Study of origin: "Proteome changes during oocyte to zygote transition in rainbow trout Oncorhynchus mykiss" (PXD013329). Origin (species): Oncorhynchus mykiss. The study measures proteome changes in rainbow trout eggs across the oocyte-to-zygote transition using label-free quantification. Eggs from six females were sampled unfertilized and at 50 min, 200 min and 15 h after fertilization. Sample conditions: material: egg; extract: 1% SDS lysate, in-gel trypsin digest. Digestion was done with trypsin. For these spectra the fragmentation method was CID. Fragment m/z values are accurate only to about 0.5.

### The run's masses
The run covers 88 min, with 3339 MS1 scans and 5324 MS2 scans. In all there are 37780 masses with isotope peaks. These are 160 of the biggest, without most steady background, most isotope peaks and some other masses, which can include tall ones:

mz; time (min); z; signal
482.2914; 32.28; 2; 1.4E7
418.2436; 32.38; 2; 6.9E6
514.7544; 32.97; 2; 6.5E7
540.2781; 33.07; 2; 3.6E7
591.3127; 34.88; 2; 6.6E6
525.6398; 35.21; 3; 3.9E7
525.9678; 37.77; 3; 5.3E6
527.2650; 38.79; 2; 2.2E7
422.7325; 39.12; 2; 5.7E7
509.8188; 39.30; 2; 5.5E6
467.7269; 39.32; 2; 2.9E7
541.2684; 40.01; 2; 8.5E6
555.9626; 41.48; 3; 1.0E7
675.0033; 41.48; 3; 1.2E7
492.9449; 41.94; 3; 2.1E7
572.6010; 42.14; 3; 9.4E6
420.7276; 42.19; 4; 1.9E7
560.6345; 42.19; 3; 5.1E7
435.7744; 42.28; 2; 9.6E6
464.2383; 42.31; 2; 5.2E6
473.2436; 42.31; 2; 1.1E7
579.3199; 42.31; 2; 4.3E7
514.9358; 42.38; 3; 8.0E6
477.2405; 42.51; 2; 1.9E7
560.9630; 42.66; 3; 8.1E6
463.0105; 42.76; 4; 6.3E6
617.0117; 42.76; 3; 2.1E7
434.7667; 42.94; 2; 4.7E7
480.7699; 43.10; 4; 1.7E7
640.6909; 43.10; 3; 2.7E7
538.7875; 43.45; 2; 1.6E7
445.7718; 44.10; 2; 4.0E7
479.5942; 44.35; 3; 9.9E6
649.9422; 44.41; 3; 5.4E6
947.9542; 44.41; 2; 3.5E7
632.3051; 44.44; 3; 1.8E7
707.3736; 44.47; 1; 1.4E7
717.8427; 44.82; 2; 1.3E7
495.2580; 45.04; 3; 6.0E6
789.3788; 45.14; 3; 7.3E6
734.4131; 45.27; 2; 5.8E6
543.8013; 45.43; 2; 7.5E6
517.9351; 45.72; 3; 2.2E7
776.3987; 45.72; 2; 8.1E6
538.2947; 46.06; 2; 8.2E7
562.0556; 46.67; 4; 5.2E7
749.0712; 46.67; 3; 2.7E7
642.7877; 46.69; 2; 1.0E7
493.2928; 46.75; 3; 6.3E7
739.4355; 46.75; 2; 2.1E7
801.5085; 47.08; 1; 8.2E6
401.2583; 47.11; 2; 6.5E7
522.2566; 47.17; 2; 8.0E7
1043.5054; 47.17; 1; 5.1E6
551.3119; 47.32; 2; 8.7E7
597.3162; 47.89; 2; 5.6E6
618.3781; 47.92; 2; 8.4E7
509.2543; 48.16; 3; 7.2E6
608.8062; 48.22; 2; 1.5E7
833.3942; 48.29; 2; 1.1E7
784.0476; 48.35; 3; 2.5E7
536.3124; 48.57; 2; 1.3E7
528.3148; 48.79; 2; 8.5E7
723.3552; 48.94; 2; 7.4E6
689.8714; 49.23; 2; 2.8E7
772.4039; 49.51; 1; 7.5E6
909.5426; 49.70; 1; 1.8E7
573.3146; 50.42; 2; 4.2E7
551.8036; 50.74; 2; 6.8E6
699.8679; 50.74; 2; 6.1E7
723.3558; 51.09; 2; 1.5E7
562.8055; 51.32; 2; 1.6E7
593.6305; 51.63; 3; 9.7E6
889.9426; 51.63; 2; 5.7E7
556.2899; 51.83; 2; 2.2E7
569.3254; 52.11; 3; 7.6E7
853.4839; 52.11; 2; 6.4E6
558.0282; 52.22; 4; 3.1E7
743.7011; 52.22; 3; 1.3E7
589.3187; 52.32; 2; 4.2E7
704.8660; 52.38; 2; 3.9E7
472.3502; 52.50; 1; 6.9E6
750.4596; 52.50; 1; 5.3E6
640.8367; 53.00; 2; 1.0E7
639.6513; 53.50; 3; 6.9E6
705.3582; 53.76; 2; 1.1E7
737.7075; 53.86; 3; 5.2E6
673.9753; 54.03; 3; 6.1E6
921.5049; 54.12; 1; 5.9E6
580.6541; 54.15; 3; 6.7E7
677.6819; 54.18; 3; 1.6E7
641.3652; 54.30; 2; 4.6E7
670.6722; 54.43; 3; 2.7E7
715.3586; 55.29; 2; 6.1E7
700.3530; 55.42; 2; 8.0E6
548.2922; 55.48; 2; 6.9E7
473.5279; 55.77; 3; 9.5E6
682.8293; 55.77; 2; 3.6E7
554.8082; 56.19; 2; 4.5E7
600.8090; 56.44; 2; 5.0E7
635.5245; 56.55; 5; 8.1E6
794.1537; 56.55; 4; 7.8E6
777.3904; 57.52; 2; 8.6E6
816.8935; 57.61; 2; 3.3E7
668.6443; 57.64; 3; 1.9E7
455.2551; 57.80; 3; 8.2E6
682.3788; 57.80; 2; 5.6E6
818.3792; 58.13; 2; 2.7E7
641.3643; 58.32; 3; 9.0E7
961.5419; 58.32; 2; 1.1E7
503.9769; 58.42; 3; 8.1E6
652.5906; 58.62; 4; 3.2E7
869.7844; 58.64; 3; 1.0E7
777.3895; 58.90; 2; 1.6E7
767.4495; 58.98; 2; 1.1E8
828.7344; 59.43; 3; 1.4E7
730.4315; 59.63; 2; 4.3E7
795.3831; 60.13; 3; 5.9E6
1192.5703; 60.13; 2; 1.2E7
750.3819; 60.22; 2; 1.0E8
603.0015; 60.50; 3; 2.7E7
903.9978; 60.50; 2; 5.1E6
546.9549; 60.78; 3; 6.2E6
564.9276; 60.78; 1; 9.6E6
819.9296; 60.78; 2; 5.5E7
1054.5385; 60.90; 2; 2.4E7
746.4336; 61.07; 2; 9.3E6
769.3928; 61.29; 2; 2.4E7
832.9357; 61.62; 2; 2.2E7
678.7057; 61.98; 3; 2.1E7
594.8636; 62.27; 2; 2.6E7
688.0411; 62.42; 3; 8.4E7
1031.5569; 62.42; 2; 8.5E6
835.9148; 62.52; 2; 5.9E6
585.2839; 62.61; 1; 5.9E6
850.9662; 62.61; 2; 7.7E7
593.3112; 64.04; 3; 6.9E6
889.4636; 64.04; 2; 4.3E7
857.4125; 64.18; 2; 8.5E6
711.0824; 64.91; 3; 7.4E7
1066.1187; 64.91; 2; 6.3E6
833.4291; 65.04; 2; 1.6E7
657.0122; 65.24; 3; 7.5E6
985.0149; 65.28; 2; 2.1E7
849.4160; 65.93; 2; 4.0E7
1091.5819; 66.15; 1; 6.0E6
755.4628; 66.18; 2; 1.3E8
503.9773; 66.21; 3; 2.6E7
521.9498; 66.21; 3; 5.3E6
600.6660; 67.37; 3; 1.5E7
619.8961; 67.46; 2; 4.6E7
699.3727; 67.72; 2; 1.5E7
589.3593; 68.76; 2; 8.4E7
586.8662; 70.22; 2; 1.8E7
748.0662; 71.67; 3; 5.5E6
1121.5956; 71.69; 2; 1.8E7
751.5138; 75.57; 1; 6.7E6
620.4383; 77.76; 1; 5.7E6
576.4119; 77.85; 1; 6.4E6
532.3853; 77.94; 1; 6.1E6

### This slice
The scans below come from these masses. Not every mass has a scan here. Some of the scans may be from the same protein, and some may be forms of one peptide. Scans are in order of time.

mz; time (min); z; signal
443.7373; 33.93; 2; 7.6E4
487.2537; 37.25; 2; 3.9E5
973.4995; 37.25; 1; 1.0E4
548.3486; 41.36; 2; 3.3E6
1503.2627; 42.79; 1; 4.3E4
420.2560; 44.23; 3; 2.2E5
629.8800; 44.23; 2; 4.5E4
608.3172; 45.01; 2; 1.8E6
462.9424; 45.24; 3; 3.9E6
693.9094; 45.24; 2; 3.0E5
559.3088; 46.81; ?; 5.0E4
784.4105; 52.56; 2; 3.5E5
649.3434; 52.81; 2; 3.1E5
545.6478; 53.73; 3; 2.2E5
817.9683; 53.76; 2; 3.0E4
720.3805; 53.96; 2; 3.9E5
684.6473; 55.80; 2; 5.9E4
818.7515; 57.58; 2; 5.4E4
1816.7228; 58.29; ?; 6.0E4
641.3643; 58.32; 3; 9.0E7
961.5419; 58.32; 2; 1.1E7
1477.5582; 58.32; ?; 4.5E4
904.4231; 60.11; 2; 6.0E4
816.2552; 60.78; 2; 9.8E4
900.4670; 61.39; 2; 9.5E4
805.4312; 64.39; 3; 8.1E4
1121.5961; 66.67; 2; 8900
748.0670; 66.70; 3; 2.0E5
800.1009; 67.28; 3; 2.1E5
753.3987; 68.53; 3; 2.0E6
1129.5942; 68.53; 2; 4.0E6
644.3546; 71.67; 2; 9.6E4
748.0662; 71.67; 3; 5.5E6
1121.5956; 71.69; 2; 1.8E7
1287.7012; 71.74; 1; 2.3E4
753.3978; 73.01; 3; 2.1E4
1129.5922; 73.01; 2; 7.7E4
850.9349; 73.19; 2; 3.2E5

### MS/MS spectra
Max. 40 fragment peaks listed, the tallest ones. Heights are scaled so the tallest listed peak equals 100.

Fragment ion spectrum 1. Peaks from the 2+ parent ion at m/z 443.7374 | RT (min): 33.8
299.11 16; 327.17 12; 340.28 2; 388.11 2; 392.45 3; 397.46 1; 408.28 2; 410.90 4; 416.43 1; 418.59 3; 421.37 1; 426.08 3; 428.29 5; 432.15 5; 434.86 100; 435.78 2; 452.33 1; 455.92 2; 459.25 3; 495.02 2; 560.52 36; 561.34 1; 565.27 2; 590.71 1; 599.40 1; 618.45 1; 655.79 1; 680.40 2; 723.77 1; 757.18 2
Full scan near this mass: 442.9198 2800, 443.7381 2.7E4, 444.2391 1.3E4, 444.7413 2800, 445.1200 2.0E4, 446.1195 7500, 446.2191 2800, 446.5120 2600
Assigned peaks:
459.25	y5
560.52	y6 +T
327.17	b2 +YY
428.29	b3 +T
299.11	a2
434.86	precursor-H2O 2+
561.34	y6 isotope
Candidates:
1. YYTAAVAK - good
Source protein: Vitellogenin (vtg1, Q92093)

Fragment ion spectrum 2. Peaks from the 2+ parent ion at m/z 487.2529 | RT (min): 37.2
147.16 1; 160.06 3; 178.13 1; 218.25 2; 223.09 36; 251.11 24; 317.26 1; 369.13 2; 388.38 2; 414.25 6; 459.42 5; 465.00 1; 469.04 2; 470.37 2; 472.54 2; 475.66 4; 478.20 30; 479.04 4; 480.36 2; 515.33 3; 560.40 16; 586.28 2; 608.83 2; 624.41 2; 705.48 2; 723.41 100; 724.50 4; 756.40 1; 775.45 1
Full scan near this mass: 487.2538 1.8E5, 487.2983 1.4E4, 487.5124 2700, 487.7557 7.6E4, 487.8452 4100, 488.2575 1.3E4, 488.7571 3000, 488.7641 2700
Against scan 1, the neutral mass is about 87.03 Da heavier. Shared peaks include that scan's y5 and y6. Moved by the same mass: scan 1's b2 to 414.25 (b3 here), b3 to 515.33 (b4 here).
Assigned peaks:
147.16	y1 +K
218.25	y2 +A
317.26	y3 +V
459.42	y5 +AA
560.40	y6 +T
723.41	y7 +Y
251.11	b2 +SY
414.25	b3 +Y
515.33	b4 +T
586.28	b5 +A
756.40	b7 +AV
705.48	y7-H2O
223.09	a2
478.20	precursor-H2O 2+
724.50	y7 isotope
Candidates:
1. SYYTAAVAK - firm
Source protein: Vitellogenin (vtg1, Q92093)

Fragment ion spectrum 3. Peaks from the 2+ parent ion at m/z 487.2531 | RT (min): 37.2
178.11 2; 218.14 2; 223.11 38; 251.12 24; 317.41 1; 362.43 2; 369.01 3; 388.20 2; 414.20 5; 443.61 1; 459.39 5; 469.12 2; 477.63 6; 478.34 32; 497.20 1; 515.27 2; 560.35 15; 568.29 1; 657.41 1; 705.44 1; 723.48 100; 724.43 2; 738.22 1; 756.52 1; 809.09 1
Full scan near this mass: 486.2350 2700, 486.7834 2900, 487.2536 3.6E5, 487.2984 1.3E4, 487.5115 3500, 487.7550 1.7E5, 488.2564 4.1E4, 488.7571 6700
Same precursor as scan 2 and at about the same time. Shared peaks include scan 2's b2, b3, b4, y5, y6 and y7.
Assigned peaks:
388.20	y4
459.39	y5 +A
560.35	y6 +T
723.48	y7 +Y
251.12	b2 +SY
414.20	b3 +Y
515.27	b4 +T
568.29	b5-H2O
223.11	a2
478.34	precursor-H2O 2+
724.43	y7 isotope
Candidates:
1. SYYTAAVAK - firm
Source protein: Vitellogenin (vtg1, Q92093)

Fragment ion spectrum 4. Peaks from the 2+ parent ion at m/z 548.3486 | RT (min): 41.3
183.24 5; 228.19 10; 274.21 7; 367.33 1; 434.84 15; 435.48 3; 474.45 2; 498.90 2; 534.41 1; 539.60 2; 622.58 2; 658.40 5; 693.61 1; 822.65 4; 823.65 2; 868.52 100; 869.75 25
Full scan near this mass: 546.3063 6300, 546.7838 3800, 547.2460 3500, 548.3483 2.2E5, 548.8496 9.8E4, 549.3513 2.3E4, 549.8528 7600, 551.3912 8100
Assigned peaks:
274.21	y2 +VR
474.45	y4 +AE
658.40	y6 +LA
868.52	y8 +PL
434.84	y8 2+
498.90	y9 2+ +K
228.19	b2 +VK
622.58	b6
693.61	b7 +A
822.65	b8 +E
534.41	b5-NH3
823.65	b8 isotope
Candidates:
1. VKPLLAAEVR - firm
Source protein: Vitellogenin (vtg1, Q92093)

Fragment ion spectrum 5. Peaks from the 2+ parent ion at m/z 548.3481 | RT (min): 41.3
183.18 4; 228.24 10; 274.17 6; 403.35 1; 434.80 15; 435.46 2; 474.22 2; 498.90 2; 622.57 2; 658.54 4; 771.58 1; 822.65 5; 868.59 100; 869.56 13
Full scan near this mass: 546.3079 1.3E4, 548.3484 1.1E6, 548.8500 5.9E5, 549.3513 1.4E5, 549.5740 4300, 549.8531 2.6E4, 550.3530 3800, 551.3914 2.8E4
Same precursor as scan 4 and at about the same time. Shared peaks include that scan's b6, b8, y2, y4, y6, y8, y8 2+ and y9 2+.
Assigned peaks:
274.17	y2 +VR
403.35	y3 +E
474.22	y4 +A
658.54	y6 +LA
771.58	y7 +L
868.59	y8 +P
434.80	y8 2+
498.90	y9 2+ +K
228.24	b2 +VK
622.57	b6
822.65	b8 +AE
869.56	y8 isotope
Candidates:
1. VKPLLAAEVR - firm
Source protein: Vitellogenin (vtg1, Q92093)

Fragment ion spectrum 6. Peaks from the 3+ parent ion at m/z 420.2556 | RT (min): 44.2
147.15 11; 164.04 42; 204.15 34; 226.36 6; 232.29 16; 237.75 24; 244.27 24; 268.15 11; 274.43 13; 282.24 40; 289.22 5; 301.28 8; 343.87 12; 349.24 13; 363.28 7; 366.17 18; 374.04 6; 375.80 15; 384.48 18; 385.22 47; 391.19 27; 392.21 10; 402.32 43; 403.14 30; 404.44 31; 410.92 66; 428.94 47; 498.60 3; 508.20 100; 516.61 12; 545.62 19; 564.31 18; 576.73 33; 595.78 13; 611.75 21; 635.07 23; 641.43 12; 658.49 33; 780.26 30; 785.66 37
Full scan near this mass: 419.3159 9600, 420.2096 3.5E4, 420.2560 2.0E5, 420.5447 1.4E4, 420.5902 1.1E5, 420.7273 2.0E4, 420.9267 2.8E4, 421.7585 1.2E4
Compared with scan 4, this peptide measures about 163.06 Da heavier. Recurring here: that scan's y2 and y6. Moved by the same mass: scan 4's b2 to 391.19 (b3 here), b6 to 785.66 (b7 here).
Assigned peaks:
274.43	y2 +VR
237.75	y4 2+ +AE
658.49	y6 +LA
366.17	y10 3+
391.19	b3 +YVK
301.28	b5 2+ +PL
785.66	b7 +LA
428.94	b8 2+ +A
641.43	y6-NH3
384.48	b7-H2O 2+
363.28	a3
Candidates:
1. YVKPLLAAEVR - firm
Source protein: Vitellogenin (vtg1, Q92093)

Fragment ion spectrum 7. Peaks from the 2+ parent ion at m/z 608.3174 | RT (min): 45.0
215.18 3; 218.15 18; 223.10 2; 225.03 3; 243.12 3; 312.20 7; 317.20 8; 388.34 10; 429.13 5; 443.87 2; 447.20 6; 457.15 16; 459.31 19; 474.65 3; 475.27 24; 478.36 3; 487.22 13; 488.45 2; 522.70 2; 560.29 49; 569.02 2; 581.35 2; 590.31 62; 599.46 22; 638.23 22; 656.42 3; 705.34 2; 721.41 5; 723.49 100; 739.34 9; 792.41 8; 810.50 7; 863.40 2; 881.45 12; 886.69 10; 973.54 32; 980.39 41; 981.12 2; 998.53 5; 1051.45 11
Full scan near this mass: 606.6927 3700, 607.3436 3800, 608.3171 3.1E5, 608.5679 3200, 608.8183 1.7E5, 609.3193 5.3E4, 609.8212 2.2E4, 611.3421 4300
Against scan 3, this peptide measures about 242.13 Da heavier. Shared peaks include scan 3's y4, y5, y6 and y7. Moved by the same mass: scan 3's b3 to 656.42 (b5 here).
Assigned peaks:
218.15	y2 +AK
317.20	y3 +V
388.34	y4 +A
459.31	y5 +A
560.29	y6 +T
723.49	y7 +Y
886.69	y8 +Y
443.87	y8 2+
973.54	y9 +S
487.22	y9 2+
243.12	b2 +EL
656.42	b5 +SYY
998.53	b9
705.34	y7-H2O
478.36	y9-H2O 2+
225.03	b2-H2O
312.20	b3-H2O
475.27	b4-H2O
638.23	b5-H2O
739.34	b6-H2O
810.50	b7-H2O
881.45	b8-H2O
980.39	b9-H2O
1051.45	b10-H2O
215.18	a2
599.46	precursor-H2O 2+
Candidates:
1. ELSYYTAAVAK - firm
Source protein: Vitellogenin (vtg1, Q92093)

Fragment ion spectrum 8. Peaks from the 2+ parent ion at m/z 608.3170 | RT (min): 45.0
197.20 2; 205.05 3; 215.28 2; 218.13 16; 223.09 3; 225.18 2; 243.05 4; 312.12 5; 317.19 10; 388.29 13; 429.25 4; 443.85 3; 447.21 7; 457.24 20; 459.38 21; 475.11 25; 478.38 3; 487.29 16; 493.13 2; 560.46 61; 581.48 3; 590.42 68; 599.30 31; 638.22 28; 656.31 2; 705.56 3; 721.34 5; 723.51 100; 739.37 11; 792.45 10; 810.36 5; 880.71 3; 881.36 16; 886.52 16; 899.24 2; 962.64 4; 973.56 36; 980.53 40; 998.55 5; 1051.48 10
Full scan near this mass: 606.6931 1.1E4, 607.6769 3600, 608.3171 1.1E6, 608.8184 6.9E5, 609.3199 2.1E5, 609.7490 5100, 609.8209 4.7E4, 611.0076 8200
The same precursor as scan 7 and at about the same time. Recurring here: that scan's y4, y5, y6, y7, y8, y8 2+, y9 and y9 2+.
Assigned peaks:
218.13	y2 +AK
317.19	y3 +V
388.29	y4 +A
459.38	y5 +A
560.46	y6 +T
723.51	y7 +Y
886.52	y8 +Y
443.85	y8 2+
973.56	y9 +S
487.29	y9 2+
243.05	b2 +EL
493.13	b4 +SY
656.31	b5 +Y
998.55	b9
705.56	y7-H2O
478.38	y9-H2O 2+
225.18	b2-H2O
312.12	b3-H2O
638.22	b5-H2O
739.37	b6-H2O
810.36	b7-H2O
881.36	b8-H2O
980.53	b9-H2O
1051.48	b10-H2O
215.28	a2
599.30	precursor-H2O 2+
Candidates:
1. ELSYYTAAVAK - firm
Source protein: Vitellogenin (vtg1, Q92093)

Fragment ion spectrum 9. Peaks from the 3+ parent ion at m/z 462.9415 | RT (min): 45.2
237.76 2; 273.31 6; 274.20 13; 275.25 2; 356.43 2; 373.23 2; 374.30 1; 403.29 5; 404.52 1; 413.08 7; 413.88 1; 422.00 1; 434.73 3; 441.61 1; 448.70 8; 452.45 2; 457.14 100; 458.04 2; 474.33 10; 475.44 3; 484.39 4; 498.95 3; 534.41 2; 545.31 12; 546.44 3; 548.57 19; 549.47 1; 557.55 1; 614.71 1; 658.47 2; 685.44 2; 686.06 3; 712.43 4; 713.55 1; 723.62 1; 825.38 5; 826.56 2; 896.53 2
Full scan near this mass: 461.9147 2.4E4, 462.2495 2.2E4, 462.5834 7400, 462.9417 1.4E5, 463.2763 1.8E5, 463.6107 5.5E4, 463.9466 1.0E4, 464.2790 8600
Compared with scan 4, this peptide measures about 291.12 Da heavier. The peaks in common include scan 4's y2, y4, y6, y8 2+ and y9 2+.
Assigned peaks:
274.20	y2 +VR
403.29	y3 +E
474.33	y4 +A
545.31	y5 +A
273.31	y5 2+
658.47	y6 +L
434.73	y8 2+ +PL
498.95	y9 2+ +K
373.23	b3-H2O
712.43	b6-NH3
356.43	b6-H2O 2+
548.57	y10 2+ or b10-H2O 2+
475.44	y4 isotope
546.44	y5 isotope
713.55	b6-NH3 isotope
Candidates:
1. QYVKPLLAAEVR - firm
Source protein: Vitellogenin (vtg1, Q92093)

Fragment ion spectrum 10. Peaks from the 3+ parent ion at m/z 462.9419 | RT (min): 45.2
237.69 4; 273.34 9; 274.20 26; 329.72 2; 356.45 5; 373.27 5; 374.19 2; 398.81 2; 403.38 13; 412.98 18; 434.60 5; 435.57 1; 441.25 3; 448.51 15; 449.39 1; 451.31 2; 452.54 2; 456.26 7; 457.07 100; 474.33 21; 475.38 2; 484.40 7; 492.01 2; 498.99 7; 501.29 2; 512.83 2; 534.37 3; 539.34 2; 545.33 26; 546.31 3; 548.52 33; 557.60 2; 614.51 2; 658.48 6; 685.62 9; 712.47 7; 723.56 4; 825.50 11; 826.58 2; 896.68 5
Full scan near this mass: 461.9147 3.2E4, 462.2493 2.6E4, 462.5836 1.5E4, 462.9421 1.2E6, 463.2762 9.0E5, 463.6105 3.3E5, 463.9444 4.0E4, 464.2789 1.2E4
Same precursor as scan 9 and at about the same time. Shared peaks include that scan's y2, y3, y4, y5, y5 2+, y6 and y9 2+.
Assigned peaks:
274.20	y2 +VR
403.38	y3 +E
474.33	y4 +A
237.69	y4 2+
545.33	y5 +A
273.34	y5 2+
658.48	y6 +L
498.99	y9 2+ +KPL
548.52	y10 2+ +V
456.26	y4-H2O
373.27	b3-H2O
712.47	b6-NH3
356.45	b6-H2O 2+
825.50	b7-NH3
412.98	b7-H2O 2+
448.51	b8-H2O 2+
457.07	precursor-H2O 3+
374.19	b3-H2O isotope
475.38	y4 isotope
546.31	y5 isotope
826.58	b7-NH3 isotope
Candidates:
1. QYVKPLLAAEVR - firm
Source protein: Vitellogenin (vtg1, Q92093)

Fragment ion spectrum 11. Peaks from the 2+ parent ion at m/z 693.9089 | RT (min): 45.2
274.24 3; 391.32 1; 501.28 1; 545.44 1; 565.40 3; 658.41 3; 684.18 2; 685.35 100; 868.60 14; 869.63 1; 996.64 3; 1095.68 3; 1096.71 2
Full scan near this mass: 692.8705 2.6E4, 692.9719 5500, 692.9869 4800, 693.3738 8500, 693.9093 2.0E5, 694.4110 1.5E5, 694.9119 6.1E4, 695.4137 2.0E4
Assigned peaks:
545.44	y5
658.41	y6 +L
868.60	y8 +PL
996.64	y9 +K
391.32	b3 +QYV
501.28	b4-H2O
685.35	precursor-H2O 2+
869.63	y8 isotope
Candidates:
1. QYVKPLLAAEVR - firm
Source protein: Vitellogenin (vtg1, Q92093)

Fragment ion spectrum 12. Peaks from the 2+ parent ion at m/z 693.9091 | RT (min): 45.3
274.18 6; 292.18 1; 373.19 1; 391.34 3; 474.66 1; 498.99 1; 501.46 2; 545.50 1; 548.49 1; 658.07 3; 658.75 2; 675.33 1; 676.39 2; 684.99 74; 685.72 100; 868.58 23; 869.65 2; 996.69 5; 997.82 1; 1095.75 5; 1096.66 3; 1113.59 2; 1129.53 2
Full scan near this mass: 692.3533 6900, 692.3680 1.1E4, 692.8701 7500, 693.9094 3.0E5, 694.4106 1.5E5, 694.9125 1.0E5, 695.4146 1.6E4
Same precursor as scan 11 and at about the same time. The peaks in common include scan 11's b3, y8 and y9.
Assigned peaks:
868.58	y8
996.69	y9 +K
292.18	b2 +QY
391.34	b3 +V
1113.59	b10
373.19	b3-H2O
501.46	b4-H2O
684.99	precursor-H2O 2+
869.65	y8 isotope
997.82	y9 isotope
Candidates:
1. QYVKPLLAAEVR - firm
Source protein: Vitellogenin (vtg1, Q92093)

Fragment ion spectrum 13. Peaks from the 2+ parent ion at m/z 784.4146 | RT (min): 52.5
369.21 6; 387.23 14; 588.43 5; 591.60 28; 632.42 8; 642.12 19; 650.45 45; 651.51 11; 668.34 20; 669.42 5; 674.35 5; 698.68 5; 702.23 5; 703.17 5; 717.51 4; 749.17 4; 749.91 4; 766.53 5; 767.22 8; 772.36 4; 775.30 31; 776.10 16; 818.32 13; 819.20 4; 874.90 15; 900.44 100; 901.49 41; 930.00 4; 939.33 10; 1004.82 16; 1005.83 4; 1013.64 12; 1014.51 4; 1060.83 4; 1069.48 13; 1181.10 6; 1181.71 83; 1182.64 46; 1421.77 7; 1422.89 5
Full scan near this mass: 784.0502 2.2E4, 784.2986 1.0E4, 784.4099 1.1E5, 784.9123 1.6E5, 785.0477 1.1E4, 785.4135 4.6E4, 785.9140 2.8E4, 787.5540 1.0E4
Assigned peaks:
674.35	y6
900.44	y8 +PE
1013.64	y9 +L
1181.71	y11 +PA
591.60	y11 2+
642.12	y12 2+ +T
698.68	y13 2+ +L
749.17	y14 2+ +T
387.23	b4
668.34	b7 +PAL
1421.77	b14
369.21	b4-H2O
650.45	b7-H2O
775.30	precursor-H2O 2+
651.51	b7-H2O isotope
669.42	b7 isotope
901.49	y8 isotope
1014.51	y9 isotope
1182.64	y11 isotope
1422.89	b14 isotope
Candidates:
1. ATLTPALPETFHAAQ - firm
Source protein: Vitellogenin (vtg1, Q92093)

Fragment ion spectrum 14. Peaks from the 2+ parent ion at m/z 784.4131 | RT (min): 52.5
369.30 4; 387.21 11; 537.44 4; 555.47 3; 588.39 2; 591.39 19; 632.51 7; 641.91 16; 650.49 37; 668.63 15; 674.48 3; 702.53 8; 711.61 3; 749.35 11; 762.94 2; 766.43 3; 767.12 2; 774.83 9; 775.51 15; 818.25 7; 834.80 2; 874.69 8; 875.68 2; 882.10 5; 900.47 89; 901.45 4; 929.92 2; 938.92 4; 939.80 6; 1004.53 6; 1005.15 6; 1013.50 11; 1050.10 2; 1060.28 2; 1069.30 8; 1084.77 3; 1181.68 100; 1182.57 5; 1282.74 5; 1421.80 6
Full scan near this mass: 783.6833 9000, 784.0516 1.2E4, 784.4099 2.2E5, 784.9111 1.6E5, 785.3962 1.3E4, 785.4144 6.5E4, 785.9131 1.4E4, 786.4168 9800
Same precursor as scan 13 and at about the same time. Recurring here: that scan's b14, y6, y8, y9, y11, y11 2+, y12 2+ and y14 2+.
Assigned peaks:
674.48	y6
900.47	y8 +PE
1013.50	y9 +L
1181.68	y11 +PA
591.39	y11 2+
1282.74	y12 +T
641.91	y12 2+
749.35	y14 2+ +TL
387.21	b4
555.47	b6 +PA
668.63	b7 +L
1421.80	b14
369.30	b4-H2O
537.44	b6-H2O
650.49	b7-H2O
775.51	precursor-H2O 2+
901.45	y8 isotope
1182.57	y11 isotope
Candidates:
1. ATLTPALPETFHAAQ - firm
Source protein: Vitellogenin (vtg1, Q92093)

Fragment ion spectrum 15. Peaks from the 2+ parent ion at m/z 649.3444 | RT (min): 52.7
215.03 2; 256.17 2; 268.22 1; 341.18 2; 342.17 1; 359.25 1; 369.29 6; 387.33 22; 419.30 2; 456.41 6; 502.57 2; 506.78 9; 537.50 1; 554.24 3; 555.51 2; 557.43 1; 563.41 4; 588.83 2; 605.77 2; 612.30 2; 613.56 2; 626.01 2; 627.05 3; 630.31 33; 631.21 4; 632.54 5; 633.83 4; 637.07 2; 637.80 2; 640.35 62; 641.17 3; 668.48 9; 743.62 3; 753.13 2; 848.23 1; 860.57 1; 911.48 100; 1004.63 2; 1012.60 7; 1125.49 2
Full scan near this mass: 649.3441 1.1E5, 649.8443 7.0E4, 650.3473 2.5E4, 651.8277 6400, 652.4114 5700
Relative to scan 14, this peptide measures about 270.14 Da lighter. The peaks in common include that scan's b4, b6 and b7. Moved by the same mass, divided by the ion's charge: that scan's y8 to 630.31 (y5 here), y9 to 743.62 (y6 here), y11 to 911.48 (y8 here), y12 to 1012.60 (y9 here), y12 2+ to 506.78 (y9 2+ here).
Assigned peaks:
630.31	y5
743.62	y6 +L
911.48	y8 +PA
1012.60	y9 +T
506.78	y9 2+
563.41	y10 2+ +L
387.33	b4
555.51	b6 +PA
668.48	b7 +L
369.29	b4-H2O
640.35	precursor-H2O 2+
631.21	y5 isotope
Candidates:
1. ATLTPALPETFH - firm
Source protein: Vitellogenin (vtg1, Q92093)

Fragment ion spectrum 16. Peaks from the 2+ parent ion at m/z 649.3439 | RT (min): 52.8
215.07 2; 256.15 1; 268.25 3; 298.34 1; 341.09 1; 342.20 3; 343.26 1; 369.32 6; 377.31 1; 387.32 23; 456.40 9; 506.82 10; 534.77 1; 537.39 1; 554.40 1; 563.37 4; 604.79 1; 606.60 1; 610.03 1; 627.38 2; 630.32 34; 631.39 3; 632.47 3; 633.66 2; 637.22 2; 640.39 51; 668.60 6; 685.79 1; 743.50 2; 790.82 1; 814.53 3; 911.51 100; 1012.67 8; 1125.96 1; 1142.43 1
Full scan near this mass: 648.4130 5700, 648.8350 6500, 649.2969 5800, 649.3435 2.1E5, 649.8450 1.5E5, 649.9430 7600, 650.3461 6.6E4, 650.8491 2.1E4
The same precursor as scan 15 and at about the same time. Shared peaks include that scan's b4, b7, y5, y8, y9, y9 2+ and y10 2+.
Assigned peaks:
630.32	y5
814.53	y7 +AL
911.51	y8 +P
1012.67	y9 +T
506.82	y9 2+
563.37	y10 2+ +L
387.32	b4
668.60	b7 +PAL
268.25	b3-H2O
369.32	b4-H2O
456.40	a5 or y8 2+
640.39	precursor-H2O 2+
631.39	y5 isotope
Candidates:
1. ATLTPALPETFH - firm
Source protein: Vitellogenin (vtg1, Q92093)

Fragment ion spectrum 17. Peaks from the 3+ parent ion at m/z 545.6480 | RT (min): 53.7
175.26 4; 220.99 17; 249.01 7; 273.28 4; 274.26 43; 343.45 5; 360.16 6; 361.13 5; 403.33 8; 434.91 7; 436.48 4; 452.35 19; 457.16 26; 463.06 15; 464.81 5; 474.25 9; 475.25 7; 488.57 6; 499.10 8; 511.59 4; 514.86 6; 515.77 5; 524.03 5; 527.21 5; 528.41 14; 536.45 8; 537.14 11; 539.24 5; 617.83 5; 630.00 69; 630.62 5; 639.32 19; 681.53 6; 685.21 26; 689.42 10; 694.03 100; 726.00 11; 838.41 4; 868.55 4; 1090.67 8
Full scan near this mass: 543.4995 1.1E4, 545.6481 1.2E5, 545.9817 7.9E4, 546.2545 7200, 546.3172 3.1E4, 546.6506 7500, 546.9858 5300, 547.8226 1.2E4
Compared with scan 10, this peptide measures about 248.12 Da heavier. Recurring here: that scan's y2, y3, y4, y5 2+ and y9 2+.
Assigned peaks:
175.26	y1 +R
274.26	y2 +V
403.33	y3 +E
474.25	y4 +A
273.28	y5 2+ +A
868.55	y8 +PLL
434.91	y8 2+
499.10	y9 2+ +K
630.00	y11 2+ +YV
694.03	y12 2+ +Q
463.06	y12 3+
249.01	b2 +TF
639.32	b5 +QYV
1090.67	b9
681.53	b12 2+ +AAE
527.21	y5-H2O
685.21	y12-H2O 2+
360.16	b3-NH3
457.16	y12-H2O 3+ or y4-NH3
537.14	b9-H2O 2+ or b9-NH3 2+
Candidates:
1. TFQYVKPLLAAEVR - firm
Source protein: Vitellogenin (vtg1, Q92093)

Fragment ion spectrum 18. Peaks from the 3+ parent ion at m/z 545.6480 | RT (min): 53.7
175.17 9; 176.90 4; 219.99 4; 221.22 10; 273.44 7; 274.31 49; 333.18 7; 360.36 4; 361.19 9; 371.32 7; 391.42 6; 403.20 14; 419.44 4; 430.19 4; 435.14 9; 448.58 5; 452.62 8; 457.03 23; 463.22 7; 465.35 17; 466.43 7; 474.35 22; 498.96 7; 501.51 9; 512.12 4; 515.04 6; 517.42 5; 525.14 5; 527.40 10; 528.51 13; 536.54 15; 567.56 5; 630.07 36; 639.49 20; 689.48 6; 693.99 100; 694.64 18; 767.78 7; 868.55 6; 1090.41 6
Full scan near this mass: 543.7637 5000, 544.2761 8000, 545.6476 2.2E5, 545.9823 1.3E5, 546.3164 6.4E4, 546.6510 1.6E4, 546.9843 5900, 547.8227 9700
The same precursor as scan 17 and at about the same time. Shared peaks include scan 17's y4, y5 2+, y8, y8 2+, y9 2+, y11 2+, y12 2+ and y12 3+.
Assigned peaks:
175.17	y1 +R
274.31	y2 +V
403.20	y3 +E
474.35	y4 +A
273.44	y5 2+ +A
868.55	y8 +PLL
435.14	y8 2+
498.96	y9 2+ +K
333.18	y9 3+
630.07	y11 2+ +YV
693.99	y12 2+ +Q
463.22	y12 3+
639.49	b5
527.40	y5-H2O
528.51	y5-NH3
221.22	a2
Candidates:
1. TFQYVKPLLAAEVR - firm
Source protein: Vitellogenin (vtg1, Q92093)

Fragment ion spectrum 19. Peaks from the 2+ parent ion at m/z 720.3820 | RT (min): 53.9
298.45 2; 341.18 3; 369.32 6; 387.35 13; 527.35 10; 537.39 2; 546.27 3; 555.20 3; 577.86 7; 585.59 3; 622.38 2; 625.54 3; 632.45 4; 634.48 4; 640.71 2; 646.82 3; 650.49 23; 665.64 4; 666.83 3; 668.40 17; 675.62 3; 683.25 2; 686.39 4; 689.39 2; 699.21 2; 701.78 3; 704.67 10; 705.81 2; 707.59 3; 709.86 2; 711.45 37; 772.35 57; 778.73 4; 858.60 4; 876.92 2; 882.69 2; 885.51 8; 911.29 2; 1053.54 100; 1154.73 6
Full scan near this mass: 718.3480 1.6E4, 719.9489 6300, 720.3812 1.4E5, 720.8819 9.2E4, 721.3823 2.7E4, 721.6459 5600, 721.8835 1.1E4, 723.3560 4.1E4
Compared with scan 14, this peptide measures about 128.06 Da lighter. Recurring here: that scan's b4, b6 and b7. Moved by the same mass: scan 14's y6 to 546.27 (y5 here), y8 to 772.35 (y7 here), y9 to 885.51 (y8 here), y11 to 1053.54 (y10 here), y12 to 1154.73 (y11 here).
Assigned peaks:
546.27	y5
772.35	y7 +PE
885.51	y8 +L
1053.54	y10 +PA
1154.73	y11 +T
577.86	y11 2+
634.48	y12 2+ +L
387.35	b4
555.20	b6 +PA
668.40	b7 +L
369.32	b4-H2O
537.39	b6-H2O
650.49	b7-H2O
527.35	a6 or y10 2+
711.45	precursor-H2O 2+
Candidates:
1. ATLTPALPETFHAA - firm
Source protein: Vitellogenin (vtg1, Q92093)

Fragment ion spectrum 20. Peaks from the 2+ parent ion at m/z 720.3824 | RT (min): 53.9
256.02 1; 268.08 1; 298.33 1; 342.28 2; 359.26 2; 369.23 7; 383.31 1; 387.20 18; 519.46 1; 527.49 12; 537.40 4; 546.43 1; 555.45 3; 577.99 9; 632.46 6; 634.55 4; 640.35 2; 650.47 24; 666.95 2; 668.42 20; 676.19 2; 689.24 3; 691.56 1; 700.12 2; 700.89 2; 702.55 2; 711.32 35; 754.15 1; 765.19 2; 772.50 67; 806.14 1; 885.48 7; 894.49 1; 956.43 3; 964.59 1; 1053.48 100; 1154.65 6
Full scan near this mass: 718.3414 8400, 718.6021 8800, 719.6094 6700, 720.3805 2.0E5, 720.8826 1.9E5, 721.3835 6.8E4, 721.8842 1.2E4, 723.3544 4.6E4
The same precursor as scan 19 and at about the same time. Recurring here: scan 19's b6, b7, y7, y8, y10, y11, y11 2+ and y12 2+.
Assigned peaks:
772.50	y7
885.48	y8 +L
956.43	y9 +A
1053.48	y10 +P
1154.65	y11 +T
577.99	y11 2+
634.55	y12 2+ +L
387.20	b4
555.45	b6 +PA
668.42	b7 +L
369.23	b4-H2O
537.40	b6-H2O
650.47	b7-H2O
527.49	y10 2+ or a6
711.32	precursor-H2O 2+
Candidates:
1. ATLTPALPETFHAA - firm
Source protein: Vitellogenin (vtg1, Q92093)

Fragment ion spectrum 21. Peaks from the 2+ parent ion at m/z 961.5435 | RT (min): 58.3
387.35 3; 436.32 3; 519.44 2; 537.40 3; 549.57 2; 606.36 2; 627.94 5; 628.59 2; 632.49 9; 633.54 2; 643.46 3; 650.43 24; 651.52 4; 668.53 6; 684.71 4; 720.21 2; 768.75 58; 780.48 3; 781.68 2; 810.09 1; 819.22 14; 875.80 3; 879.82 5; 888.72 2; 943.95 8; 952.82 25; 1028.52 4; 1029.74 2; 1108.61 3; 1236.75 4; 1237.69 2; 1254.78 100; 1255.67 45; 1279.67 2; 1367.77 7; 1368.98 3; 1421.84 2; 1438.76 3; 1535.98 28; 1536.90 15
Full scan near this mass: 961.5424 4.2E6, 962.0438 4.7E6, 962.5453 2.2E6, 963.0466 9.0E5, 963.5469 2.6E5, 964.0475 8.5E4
Relative to scan 13, the neutral mass is about 354.26 Da heavier. The peaks in common include that scan's b4 and b7. Shifted by that mass, divided by the ion's charge: scan 13's y6 to 1028.52 (y9 here), y8 to 1254.78 (y11 here), y9 to 1367.77 (y12 here), y11 to 1535.98 (y14 here), y11 2+ to 768.75 (y14 2+ here).
Assigned peaks:
643.46	y6
780.48	y7 +H
1028.52	y9 +TF
1254.78	y11 +PE
627.94	y11 2+
1367.77	y12 +L
684.71	y12 2+
1438.76	y13 +A
1535.98	y14 +P
768.75	y14 2+
819.22	y15 2+ +T
875.80	y16 2+ +L
387.35	b4
668.53	b7 +PAL
1279.67	b12
888.72	b17 2+
1236.75	y11-H2O
537.40	b6-H2O
650.43	b7-H2O
952.82	precursor-H2O 2+
651.52	b7-H2O isotope
1255.67	y11 isotope
1536.90	y14 isotope
Candidates:
1. ATLTPALPETFHAAQLLK - firm
Source protein: Vitellogenin (vtg1, Q92093)

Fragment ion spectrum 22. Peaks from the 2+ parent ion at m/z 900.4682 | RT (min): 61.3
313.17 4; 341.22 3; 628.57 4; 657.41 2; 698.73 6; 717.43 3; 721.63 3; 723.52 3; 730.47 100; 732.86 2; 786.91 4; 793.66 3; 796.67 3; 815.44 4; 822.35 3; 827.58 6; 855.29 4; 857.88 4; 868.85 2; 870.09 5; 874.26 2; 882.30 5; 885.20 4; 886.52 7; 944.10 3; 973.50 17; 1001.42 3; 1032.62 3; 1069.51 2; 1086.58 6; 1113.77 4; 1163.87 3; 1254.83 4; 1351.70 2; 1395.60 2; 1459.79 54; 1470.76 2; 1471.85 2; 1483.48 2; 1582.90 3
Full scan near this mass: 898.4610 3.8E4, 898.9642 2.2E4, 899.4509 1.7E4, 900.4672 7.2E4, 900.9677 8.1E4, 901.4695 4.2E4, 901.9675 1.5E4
Against scan 7, the neutral mass is about 584.30 Da heavier. The peaks in common include scan 7's y7 and y9. Shifted by that mass: that scan's b2 to 827.58 (b8 here), b9 to 1582.90 (b15 here).
Assigned peaks:
723.52	y7
973.50	y9 +SY
1086.58	y10 +L
1459.79	y13 +PM[Oxidation]E
730.47	y13 2+
786.91	y14 2+ +L
815.44	y15 2+ +G
341.22	b4
827.58	b8
1582.90	b15
1069.51	y10-NH3
313.17	a4
Candidates:
1. AVGLPM[Oxidation]ELSYYTAAVAK - firm
Source protein: Vitellogenin (vtg1, Q92093)

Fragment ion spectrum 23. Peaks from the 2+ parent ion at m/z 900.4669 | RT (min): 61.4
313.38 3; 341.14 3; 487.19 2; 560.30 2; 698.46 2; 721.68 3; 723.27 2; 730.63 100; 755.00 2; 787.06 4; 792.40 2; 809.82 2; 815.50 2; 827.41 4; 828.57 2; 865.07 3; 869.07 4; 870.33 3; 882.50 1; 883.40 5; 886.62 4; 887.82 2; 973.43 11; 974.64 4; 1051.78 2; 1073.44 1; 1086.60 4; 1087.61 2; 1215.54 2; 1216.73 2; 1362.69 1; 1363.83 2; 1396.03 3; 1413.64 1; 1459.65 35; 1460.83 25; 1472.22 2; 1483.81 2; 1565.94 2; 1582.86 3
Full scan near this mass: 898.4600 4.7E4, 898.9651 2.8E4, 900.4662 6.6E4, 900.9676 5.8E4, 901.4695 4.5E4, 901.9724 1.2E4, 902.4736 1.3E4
Same precursor as scan 22 and at about the same time. The peaks in common include scan 22's b8, b15, y9, y10, y13, y13 2+, y14 2+ and y15 2+.
Assigned peaks:
560.30	y6
973.43	y9 +SYY
1086.60	y10 +L
1215.54	y11 +E
1459.65	y13 +PM[Oxidation]
730.63	y13 2+
787.06	y14 2+ +L
815.50	y15 2+ +G
865.07	y16 2+ +V
341.14	b4
827.41	b8
1582.86	b15
828.57	b8 isotope
1087.61	y10 isotope
1460.83	y13 isotope
Candidates:
1. AVGLPM[Oxidation]ELSYYTAAVAK - firm
Source protein: Vitellogenin (vtg1, Q92093)

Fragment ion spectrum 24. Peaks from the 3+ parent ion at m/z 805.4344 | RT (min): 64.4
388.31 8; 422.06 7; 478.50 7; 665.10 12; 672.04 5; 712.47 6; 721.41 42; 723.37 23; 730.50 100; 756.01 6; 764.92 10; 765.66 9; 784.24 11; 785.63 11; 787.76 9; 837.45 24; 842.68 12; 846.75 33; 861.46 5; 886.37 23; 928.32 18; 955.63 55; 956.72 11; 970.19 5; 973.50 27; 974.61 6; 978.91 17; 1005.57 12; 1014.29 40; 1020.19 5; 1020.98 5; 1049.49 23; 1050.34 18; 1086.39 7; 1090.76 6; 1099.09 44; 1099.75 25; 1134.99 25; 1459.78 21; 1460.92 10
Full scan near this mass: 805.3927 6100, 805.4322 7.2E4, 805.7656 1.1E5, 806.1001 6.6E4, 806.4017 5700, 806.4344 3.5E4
Against scan 22, the neutral mass is about 614.36 Da heavier. Shared peaks include that scan's y7, y9, y10, y13 and y13 2+. Shifted by that mass: that scan's b4 to 955.63 (b9 here).
Assigned peaks:
388.31	y4
723.37	y7 +YTA
886.37	y8 +Y
973.50	y9 +S
1086.39	y10 +L
1459.78	y13 +PM[Oxidation]E
730.50	y13 2+
785.63	b7
842.68	b8 +G
422.06	b8 2+
955.63	b9 +L
478.50	b9 2+
665.10	b12 2+ +PM[Oxidation]E
721.41	b13 2+ +L
764.92	b14 2+ +S
846.75	b15 2+ +Y
928.32	b16 2+ +Y
978.91	b17 2+ +T
1014.29	b18 2+ +A
1049.49	b19 2+ +A
1099.09	b20 2+ +V
1134.99	b21 2+ +A
712.47	b13-H2O 2+
756.01	b14-H2O 2+
837.45	b15-H2O 2+
956.72	b9 isotope
974.61	y9 isotope
1460.92	y13 isotope
Candidates:
1. RIFPTAVGLPM[Oxidation]ELSYYTAAVAK - firm
Source protein: Vitellogenin (vtg1, Q92093)

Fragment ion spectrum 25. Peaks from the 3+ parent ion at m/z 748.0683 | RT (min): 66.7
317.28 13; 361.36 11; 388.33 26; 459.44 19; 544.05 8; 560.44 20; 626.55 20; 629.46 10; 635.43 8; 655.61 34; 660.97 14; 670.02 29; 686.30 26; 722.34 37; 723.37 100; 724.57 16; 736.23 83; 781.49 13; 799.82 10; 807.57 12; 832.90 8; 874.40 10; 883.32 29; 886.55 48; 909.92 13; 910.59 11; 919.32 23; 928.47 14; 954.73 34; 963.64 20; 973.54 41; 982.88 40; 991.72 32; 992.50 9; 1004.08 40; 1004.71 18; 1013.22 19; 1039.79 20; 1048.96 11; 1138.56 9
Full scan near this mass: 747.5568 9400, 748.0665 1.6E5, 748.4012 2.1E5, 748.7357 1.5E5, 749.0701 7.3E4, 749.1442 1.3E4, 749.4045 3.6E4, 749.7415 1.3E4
Compared with scan 7, the neutral mass is about 1026.56 Da heavier. The peaks in common include scan 7's y3, y4, y6, y7, y8 and y9.
Assigned peaks:
317.28	y3 +VAK
388.33	y4 +A
560.44	y6 +TA
723.37	y7 +Y
886.55	y8 +Y
973.54	y9 +S
544.05	y10 2+ +L
722.34	y13 2+ +PME
807.57	y15 2+ +GL
991.72	y19 2+
629.46	b6
686.30	b7 +G
635.43	b12 2+
928.47	b17 2+
963.64	b18 2+ +A
1013.22	b19 2+ +V
1048.96	b20 2+ +A
781.49	b8-H2O
626.55	b12-H2O 2+
670.02	b13-H2O 2+
919.32	b17-H2O 2+
954.73	b18-H2O 2+
1004.08	b19-H2O 2+
1039.79	b20-H2O 2+
459.44	y5 or b4
Candidates:
1. IFPTAVGLPMELSYYTAAVAK - firm
Source protein: Vitellogenin (vtg1, Q92093)

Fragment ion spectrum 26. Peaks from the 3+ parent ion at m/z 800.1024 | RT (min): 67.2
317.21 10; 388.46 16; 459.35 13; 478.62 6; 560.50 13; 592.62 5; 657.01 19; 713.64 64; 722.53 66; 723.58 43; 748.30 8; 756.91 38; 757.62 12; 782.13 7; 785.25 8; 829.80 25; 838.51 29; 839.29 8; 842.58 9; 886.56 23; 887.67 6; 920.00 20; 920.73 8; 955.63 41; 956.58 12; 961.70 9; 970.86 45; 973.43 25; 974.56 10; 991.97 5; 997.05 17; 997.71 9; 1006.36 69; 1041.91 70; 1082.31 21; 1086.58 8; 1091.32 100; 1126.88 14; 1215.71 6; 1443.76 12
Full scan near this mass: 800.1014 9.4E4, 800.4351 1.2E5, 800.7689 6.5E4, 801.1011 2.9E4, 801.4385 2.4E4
Against scan 24, the neutral mass is about 16.00 Da lighter. The peaks in common include scan 24's b8, b9, b9 2+, y4, y8, y9 and y10. Shifted by that mass, divided by the ion's charge: that scan's b12 2+ to 657.01, b13 2+ to 713.64, b14 2+ to 756.91, b15 2+ to 838.51, b16 2+ to 920.00.
Assigned peaks:
317.21	y3 +VAK
388.46	y4 +A
459.35	y5 +A
560.50	y6 +T
886.56	y8 +YY
973.43	y9 +S
1086.58	y10 +L
1215.71	y11 +E
1443.76	y13 +PM
722.53	y13 2+
991.97	y19 2+
842.58	b8
955.63	b9 +L
478.62	b9 2+
592.62	b11 2+ +PM
657.01	b12 2+ +E
713.64	b13 2+ +L
756.91	b14 2+ +S
838.51	b15 2+ +Y
920.00	b16 2+ +Y
970.86	b17 2+ +T
1006.36	b18 2+ +A
1041.91	b19 2+ +A
1091.32	b20 2+ +V
1126.88	b21 2+ +A
829.80	b15-H2O 2+
961.70	b17-H2O 2+
997.05	b18-H2O 2+
1082.31	b20-H2O 2+
887.67	y8 isotope
956.58	b9 isotope
974.56	y9 isotope
Candidates:
1. RIFPTAVGLPMELSYYTAAVAK - firm
Source protein: Vitellogenin (vtg1, Q92093)

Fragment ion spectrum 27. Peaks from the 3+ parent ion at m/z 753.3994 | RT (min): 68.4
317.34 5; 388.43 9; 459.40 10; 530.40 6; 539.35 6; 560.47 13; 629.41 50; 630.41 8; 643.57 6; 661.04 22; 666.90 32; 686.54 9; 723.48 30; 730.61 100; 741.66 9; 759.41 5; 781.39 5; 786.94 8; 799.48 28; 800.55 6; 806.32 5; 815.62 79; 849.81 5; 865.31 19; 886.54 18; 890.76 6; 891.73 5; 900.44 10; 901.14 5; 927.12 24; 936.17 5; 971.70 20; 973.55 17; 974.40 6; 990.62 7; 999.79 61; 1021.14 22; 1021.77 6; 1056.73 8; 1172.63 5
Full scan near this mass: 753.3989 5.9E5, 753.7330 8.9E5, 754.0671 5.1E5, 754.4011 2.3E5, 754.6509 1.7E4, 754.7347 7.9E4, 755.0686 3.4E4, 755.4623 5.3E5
Compared with scan 25, the neutral mass is about 15.99 Da heavier. Shared peaks include that scan's b6, b7, y3, y4, y6, y7, y8 and y9. Shifted by that mass, divided by the ion's charge: that scan's b12 2+ to 643.57, b17 2+ to 936.17, b18 2+ to 971.70, b19 2+ to 1021.14, b20 2+ to 1056.73.
Assigned peaks:
317.34	y3 +VAK
388.43	y4 +A
459.40	y5 +A
560.47	y6 +T
723.48	y7 +Y
886.54	y8 +Y
973.55	y9 +S
730.61	y13 2+
786.94	y14 2+ +L
815.62	y15 2+ +G
865.31	y16 2+ +V
999.79	y19 2+ +PTA
530.40	b5
629.41	b6 +V
686.54	b7 +G
799.48	b8 +L
1172.63	b11 +PM[Oxidation]E
643.57	b12 2+ +L
936.17	b17 2+
971.70	b18 2+ +A
1021.14	b19 2+ +V
1056.73	b20 2+ +A
990.62	y19-H2O 2+
759.41	b14-H2O 2+
927.12	b17-H2O 2+
900.44	b16 2+ or y17 2+
630.41	b6 isotope
800.55	b8 isotope
974.40	y9 isotope
Candidates:
1. IFPTAVGLPM[Oxidation]ELSYYTAAVAK - firm
Source protein: Vitellogenin (vtg1, Q92093)

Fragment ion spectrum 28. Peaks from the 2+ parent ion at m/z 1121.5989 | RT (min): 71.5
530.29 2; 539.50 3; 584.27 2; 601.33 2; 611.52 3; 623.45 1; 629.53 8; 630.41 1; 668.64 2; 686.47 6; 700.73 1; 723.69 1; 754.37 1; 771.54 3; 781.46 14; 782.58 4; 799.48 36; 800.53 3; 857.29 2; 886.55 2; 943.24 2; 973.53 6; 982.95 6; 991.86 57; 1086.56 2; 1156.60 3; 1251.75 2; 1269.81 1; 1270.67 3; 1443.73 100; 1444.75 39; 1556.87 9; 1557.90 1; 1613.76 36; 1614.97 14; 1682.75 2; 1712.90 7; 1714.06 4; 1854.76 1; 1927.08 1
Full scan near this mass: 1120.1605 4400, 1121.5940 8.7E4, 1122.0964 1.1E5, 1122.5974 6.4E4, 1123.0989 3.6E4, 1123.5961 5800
Same neutral mass as scan 25, in a different charge state, but 5 min later. Recurring here: scan 25's b6, b7, y8, y9 and y19 2+.
Assigned peaks:
886.55	y8
973.53	y9 +S
1086.56	y10 +L
1443.73	y13 +PME
1556.87	y14 +L
1613.76	y15 +G
1712.90	y16 +V
943.24	y18 2+ +TA
991.86	y19 2+ +P
530.29	b5
629.53	b6 +V
686.47	b7 +G
799.48	b8 +L
1156.60	b11 +PME
611.52	b6-H2O
781.46	b8-H2O
1251.75	b12-H2O
771.54	a8
630.41	b6 isotope
782.58	b8-H2O isotope
800.53	b8 isotope
1444.75	y13 isotope
1557.90	y14 isotope
1714.06	y16 isotope
Candidates:
1. IFPTAVGLPMELSYYTAAVAK - firm
Source protein: Vitellogenin (vtg1, Q92093)

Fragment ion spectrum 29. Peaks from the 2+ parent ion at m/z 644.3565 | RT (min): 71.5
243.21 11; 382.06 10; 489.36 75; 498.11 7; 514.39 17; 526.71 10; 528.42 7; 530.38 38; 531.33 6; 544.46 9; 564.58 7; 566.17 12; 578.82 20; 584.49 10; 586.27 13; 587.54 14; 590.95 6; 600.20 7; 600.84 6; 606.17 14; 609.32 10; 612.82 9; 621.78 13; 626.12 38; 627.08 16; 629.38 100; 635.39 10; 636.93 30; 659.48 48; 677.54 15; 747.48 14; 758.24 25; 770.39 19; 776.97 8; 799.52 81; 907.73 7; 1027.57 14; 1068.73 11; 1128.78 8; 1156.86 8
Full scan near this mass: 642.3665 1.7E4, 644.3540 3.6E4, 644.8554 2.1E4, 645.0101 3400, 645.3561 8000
Relative to scan 28, this peptide measures about 954.48 Da lighter. The two peak together, so the shorter may have broken off the longer in the ion source. Recurring here: that scan's b5, b6 and b8. Shifted by that mass: scan 28's y13 to 489.36 (y4 here), y15 to 659.48 (y6 here).
Assigned peaks:
489.36	y4
659.48	y6 +GL
530.38	b5
629.38	b6 +V
799.52	b8 +GL
1128.78	a11
243.21	b2-H2O or y2-H2O
1027.57	y10 or b10
635.39	precursor-H2O 2+
531.33	b5 isotope
Candidates:
1. IFPTAVGLPMEL - good
Source protein: Vitellogenin (vtg1, Q92093)

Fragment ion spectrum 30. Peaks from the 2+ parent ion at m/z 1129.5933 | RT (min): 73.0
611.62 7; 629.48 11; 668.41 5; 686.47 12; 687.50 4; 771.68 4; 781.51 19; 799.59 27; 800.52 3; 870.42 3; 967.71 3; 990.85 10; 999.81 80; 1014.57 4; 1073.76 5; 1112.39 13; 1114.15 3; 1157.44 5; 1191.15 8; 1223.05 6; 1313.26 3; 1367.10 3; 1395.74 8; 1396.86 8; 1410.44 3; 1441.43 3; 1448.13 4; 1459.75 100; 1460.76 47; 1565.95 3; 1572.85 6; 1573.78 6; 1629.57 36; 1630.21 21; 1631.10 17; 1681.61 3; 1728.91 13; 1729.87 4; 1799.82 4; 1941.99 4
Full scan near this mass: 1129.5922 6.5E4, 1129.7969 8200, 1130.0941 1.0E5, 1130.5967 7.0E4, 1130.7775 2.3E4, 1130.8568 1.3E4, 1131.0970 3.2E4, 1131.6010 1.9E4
The same neutral mass as scan 27, at another charge, but 5 min later. The peaks in common include that scan's b6, b7, b8 and y19 2+.
Assigned peaks:
1459.75	y13
1572.85	y14 +L
1728.91	y16 +VG
999.81	y19 2+ +PTA
629.48	b6
686.47	b7 +G
799.59	b8 +L
1941.99	b18
990.85	y19-H2O 2+
668.41	b7-H2O
781.51	b8-H2O
771.68	a8
687.50	b7 isotope
800.52	b8 isotope
1460.76	y13 isotope
1573.78	y14 isotope
1729.87	y16 isotope
Candidates:
1. IFPTAVGLPM[Oxidation]ELSYYTAAVAK - good
Source protein: Vitellogenin (vtg1, Q92093)

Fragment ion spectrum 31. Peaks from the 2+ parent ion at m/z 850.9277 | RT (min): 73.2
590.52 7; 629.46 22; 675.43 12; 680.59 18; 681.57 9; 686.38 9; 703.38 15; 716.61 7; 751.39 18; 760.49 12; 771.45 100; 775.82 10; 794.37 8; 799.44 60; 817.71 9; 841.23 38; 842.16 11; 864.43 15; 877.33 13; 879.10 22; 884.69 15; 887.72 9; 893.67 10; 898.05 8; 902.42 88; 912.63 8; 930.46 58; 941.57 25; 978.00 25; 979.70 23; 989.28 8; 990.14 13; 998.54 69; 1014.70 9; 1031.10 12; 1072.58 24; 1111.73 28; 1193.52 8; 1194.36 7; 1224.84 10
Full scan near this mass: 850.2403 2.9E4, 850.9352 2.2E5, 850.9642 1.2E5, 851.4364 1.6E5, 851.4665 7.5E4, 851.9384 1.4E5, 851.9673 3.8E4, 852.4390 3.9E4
Assigned peaks: none
Candidates: unknown

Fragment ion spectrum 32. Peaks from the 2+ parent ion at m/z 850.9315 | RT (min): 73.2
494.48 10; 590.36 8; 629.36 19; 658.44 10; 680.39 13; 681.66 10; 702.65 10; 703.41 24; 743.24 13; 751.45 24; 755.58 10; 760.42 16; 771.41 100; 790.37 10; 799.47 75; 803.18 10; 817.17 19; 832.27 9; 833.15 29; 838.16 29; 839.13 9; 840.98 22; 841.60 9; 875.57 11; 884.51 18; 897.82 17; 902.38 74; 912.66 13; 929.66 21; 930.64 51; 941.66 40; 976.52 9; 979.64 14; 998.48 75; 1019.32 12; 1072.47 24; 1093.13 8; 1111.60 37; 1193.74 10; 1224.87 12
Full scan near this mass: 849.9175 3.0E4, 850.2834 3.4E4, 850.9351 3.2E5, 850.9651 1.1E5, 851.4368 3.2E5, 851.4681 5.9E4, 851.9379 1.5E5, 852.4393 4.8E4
Assigned peaks:
902.38	y7
1072.47	y9 +GL
629.36	b6
799.47	b8 +GL
Candidates:
1. IFPTAVGLPMELSYY - speculative
2. IFPTAVGLMPELSYY - speculative
Source protein: Vitellogenin (vtg1, Q92093), if the peptide is right

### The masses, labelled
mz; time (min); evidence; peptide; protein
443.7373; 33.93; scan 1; YYTAAVAK; vtg1
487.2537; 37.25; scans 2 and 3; SYYTAAVAK; vtg1
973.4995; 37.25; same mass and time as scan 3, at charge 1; SYYTAAVAK; vtg1
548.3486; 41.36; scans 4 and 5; VKPLLAAEVR; vtg1
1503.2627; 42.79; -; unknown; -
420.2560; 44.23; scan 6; YVKPLLAAEVR; vtg1
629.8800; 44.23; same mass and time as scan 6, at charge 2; YVKPLLAAEVR; vtg1
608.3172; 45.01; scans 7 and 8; ELSYYTAAVAK; vtg1
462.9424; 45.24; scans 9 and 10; QYVKPLLAAEVR; vtg1
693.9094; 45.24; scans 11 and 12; QYVKPLLAAEVR; vtg1
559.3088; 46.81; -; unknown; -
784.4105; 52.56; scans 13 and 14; ATLTPALPETFHAAQ; vtg1
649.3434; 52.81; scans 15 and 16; ATLTPALPETFH; vtg1
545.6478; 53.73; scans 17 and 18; TFQYVKPLLAAEVR; vtg1
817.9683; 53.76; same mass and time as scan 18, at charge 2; TFQYVKPLLAAEVR; vtg1
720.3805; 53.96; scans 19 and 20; ATLTPALPETFHAA; vtg1
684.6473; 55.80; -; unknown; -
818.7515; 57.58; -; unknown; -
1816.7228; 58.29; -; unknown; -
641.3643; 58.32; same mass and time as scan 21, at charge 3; ATLTPALPETFHAAQLLK; vtg1
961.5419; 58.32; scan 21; ATLTPALPETFHAAQLLK; vtg1
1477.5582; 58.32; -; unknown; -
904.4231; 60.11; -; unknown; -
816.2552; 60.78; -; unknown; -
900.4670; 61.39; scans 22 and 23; AVGLPM[Oxidation]ELSYYTAAVAK; vtg1
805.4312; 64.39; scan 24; RIFPTAVGLPM[Oxidation]ELSYYTAAVAK; vtg1
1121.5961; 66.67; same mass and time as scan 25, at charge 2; IFPTAVGLPMELSYYTAAVAK; vtg1
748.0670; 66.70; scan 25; IFPTAVGLPMELSYYTAAVAK; vtg1
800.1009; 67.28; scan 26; RIFPTAVGLPMELSYYTAAVAK; vtg1
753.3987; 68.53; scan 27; IFPTAVGLPM[Oxidation]ELSYYTAAVAK; vtg1
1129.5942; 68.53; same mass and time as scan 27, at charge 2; IFPTAVGLPM[Oxidation]ELSYYTAAVAK; vtg1
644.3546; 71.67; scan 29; IFPTAVGLPMEL; vtg1
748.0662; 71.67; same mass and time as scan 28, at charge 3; IFPTAVGLPMELSYYTAAVAK; vtg1
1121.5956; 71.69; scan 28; IFPTAVGLPMELSYYTAAVAK; vtg1
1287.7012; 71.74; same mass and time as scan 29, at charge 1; IFPTAVGLPMEL; vtg1
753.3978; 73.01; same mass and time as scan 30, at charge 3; IFPTAVGLPM[Oxidation]ELSYYTAAVAK; vtg1
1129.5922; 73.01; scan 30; IFPTAVGLPM[Oxidation]ELSYYTAAVAK; vtg1
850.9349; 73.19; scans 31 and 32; IFPTAVGLPMELSYY (only a guess); vtg1, if the peptide is right

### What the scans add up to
- Scans 1, 2, 3, 4, 5, 6, 7, 8, 9, 10, 11, 12, 13, 14, 15, 16, 17, 18, 19, 20, 21, 22, 23, 24, 25, 26, 27, 28, 29 and 30: 15 peptides of Vitellogenin (vtg1, Q92093). These scans cover residues 776-811 and 818-835 of its 1659 residues. Scan 32 may belong here too.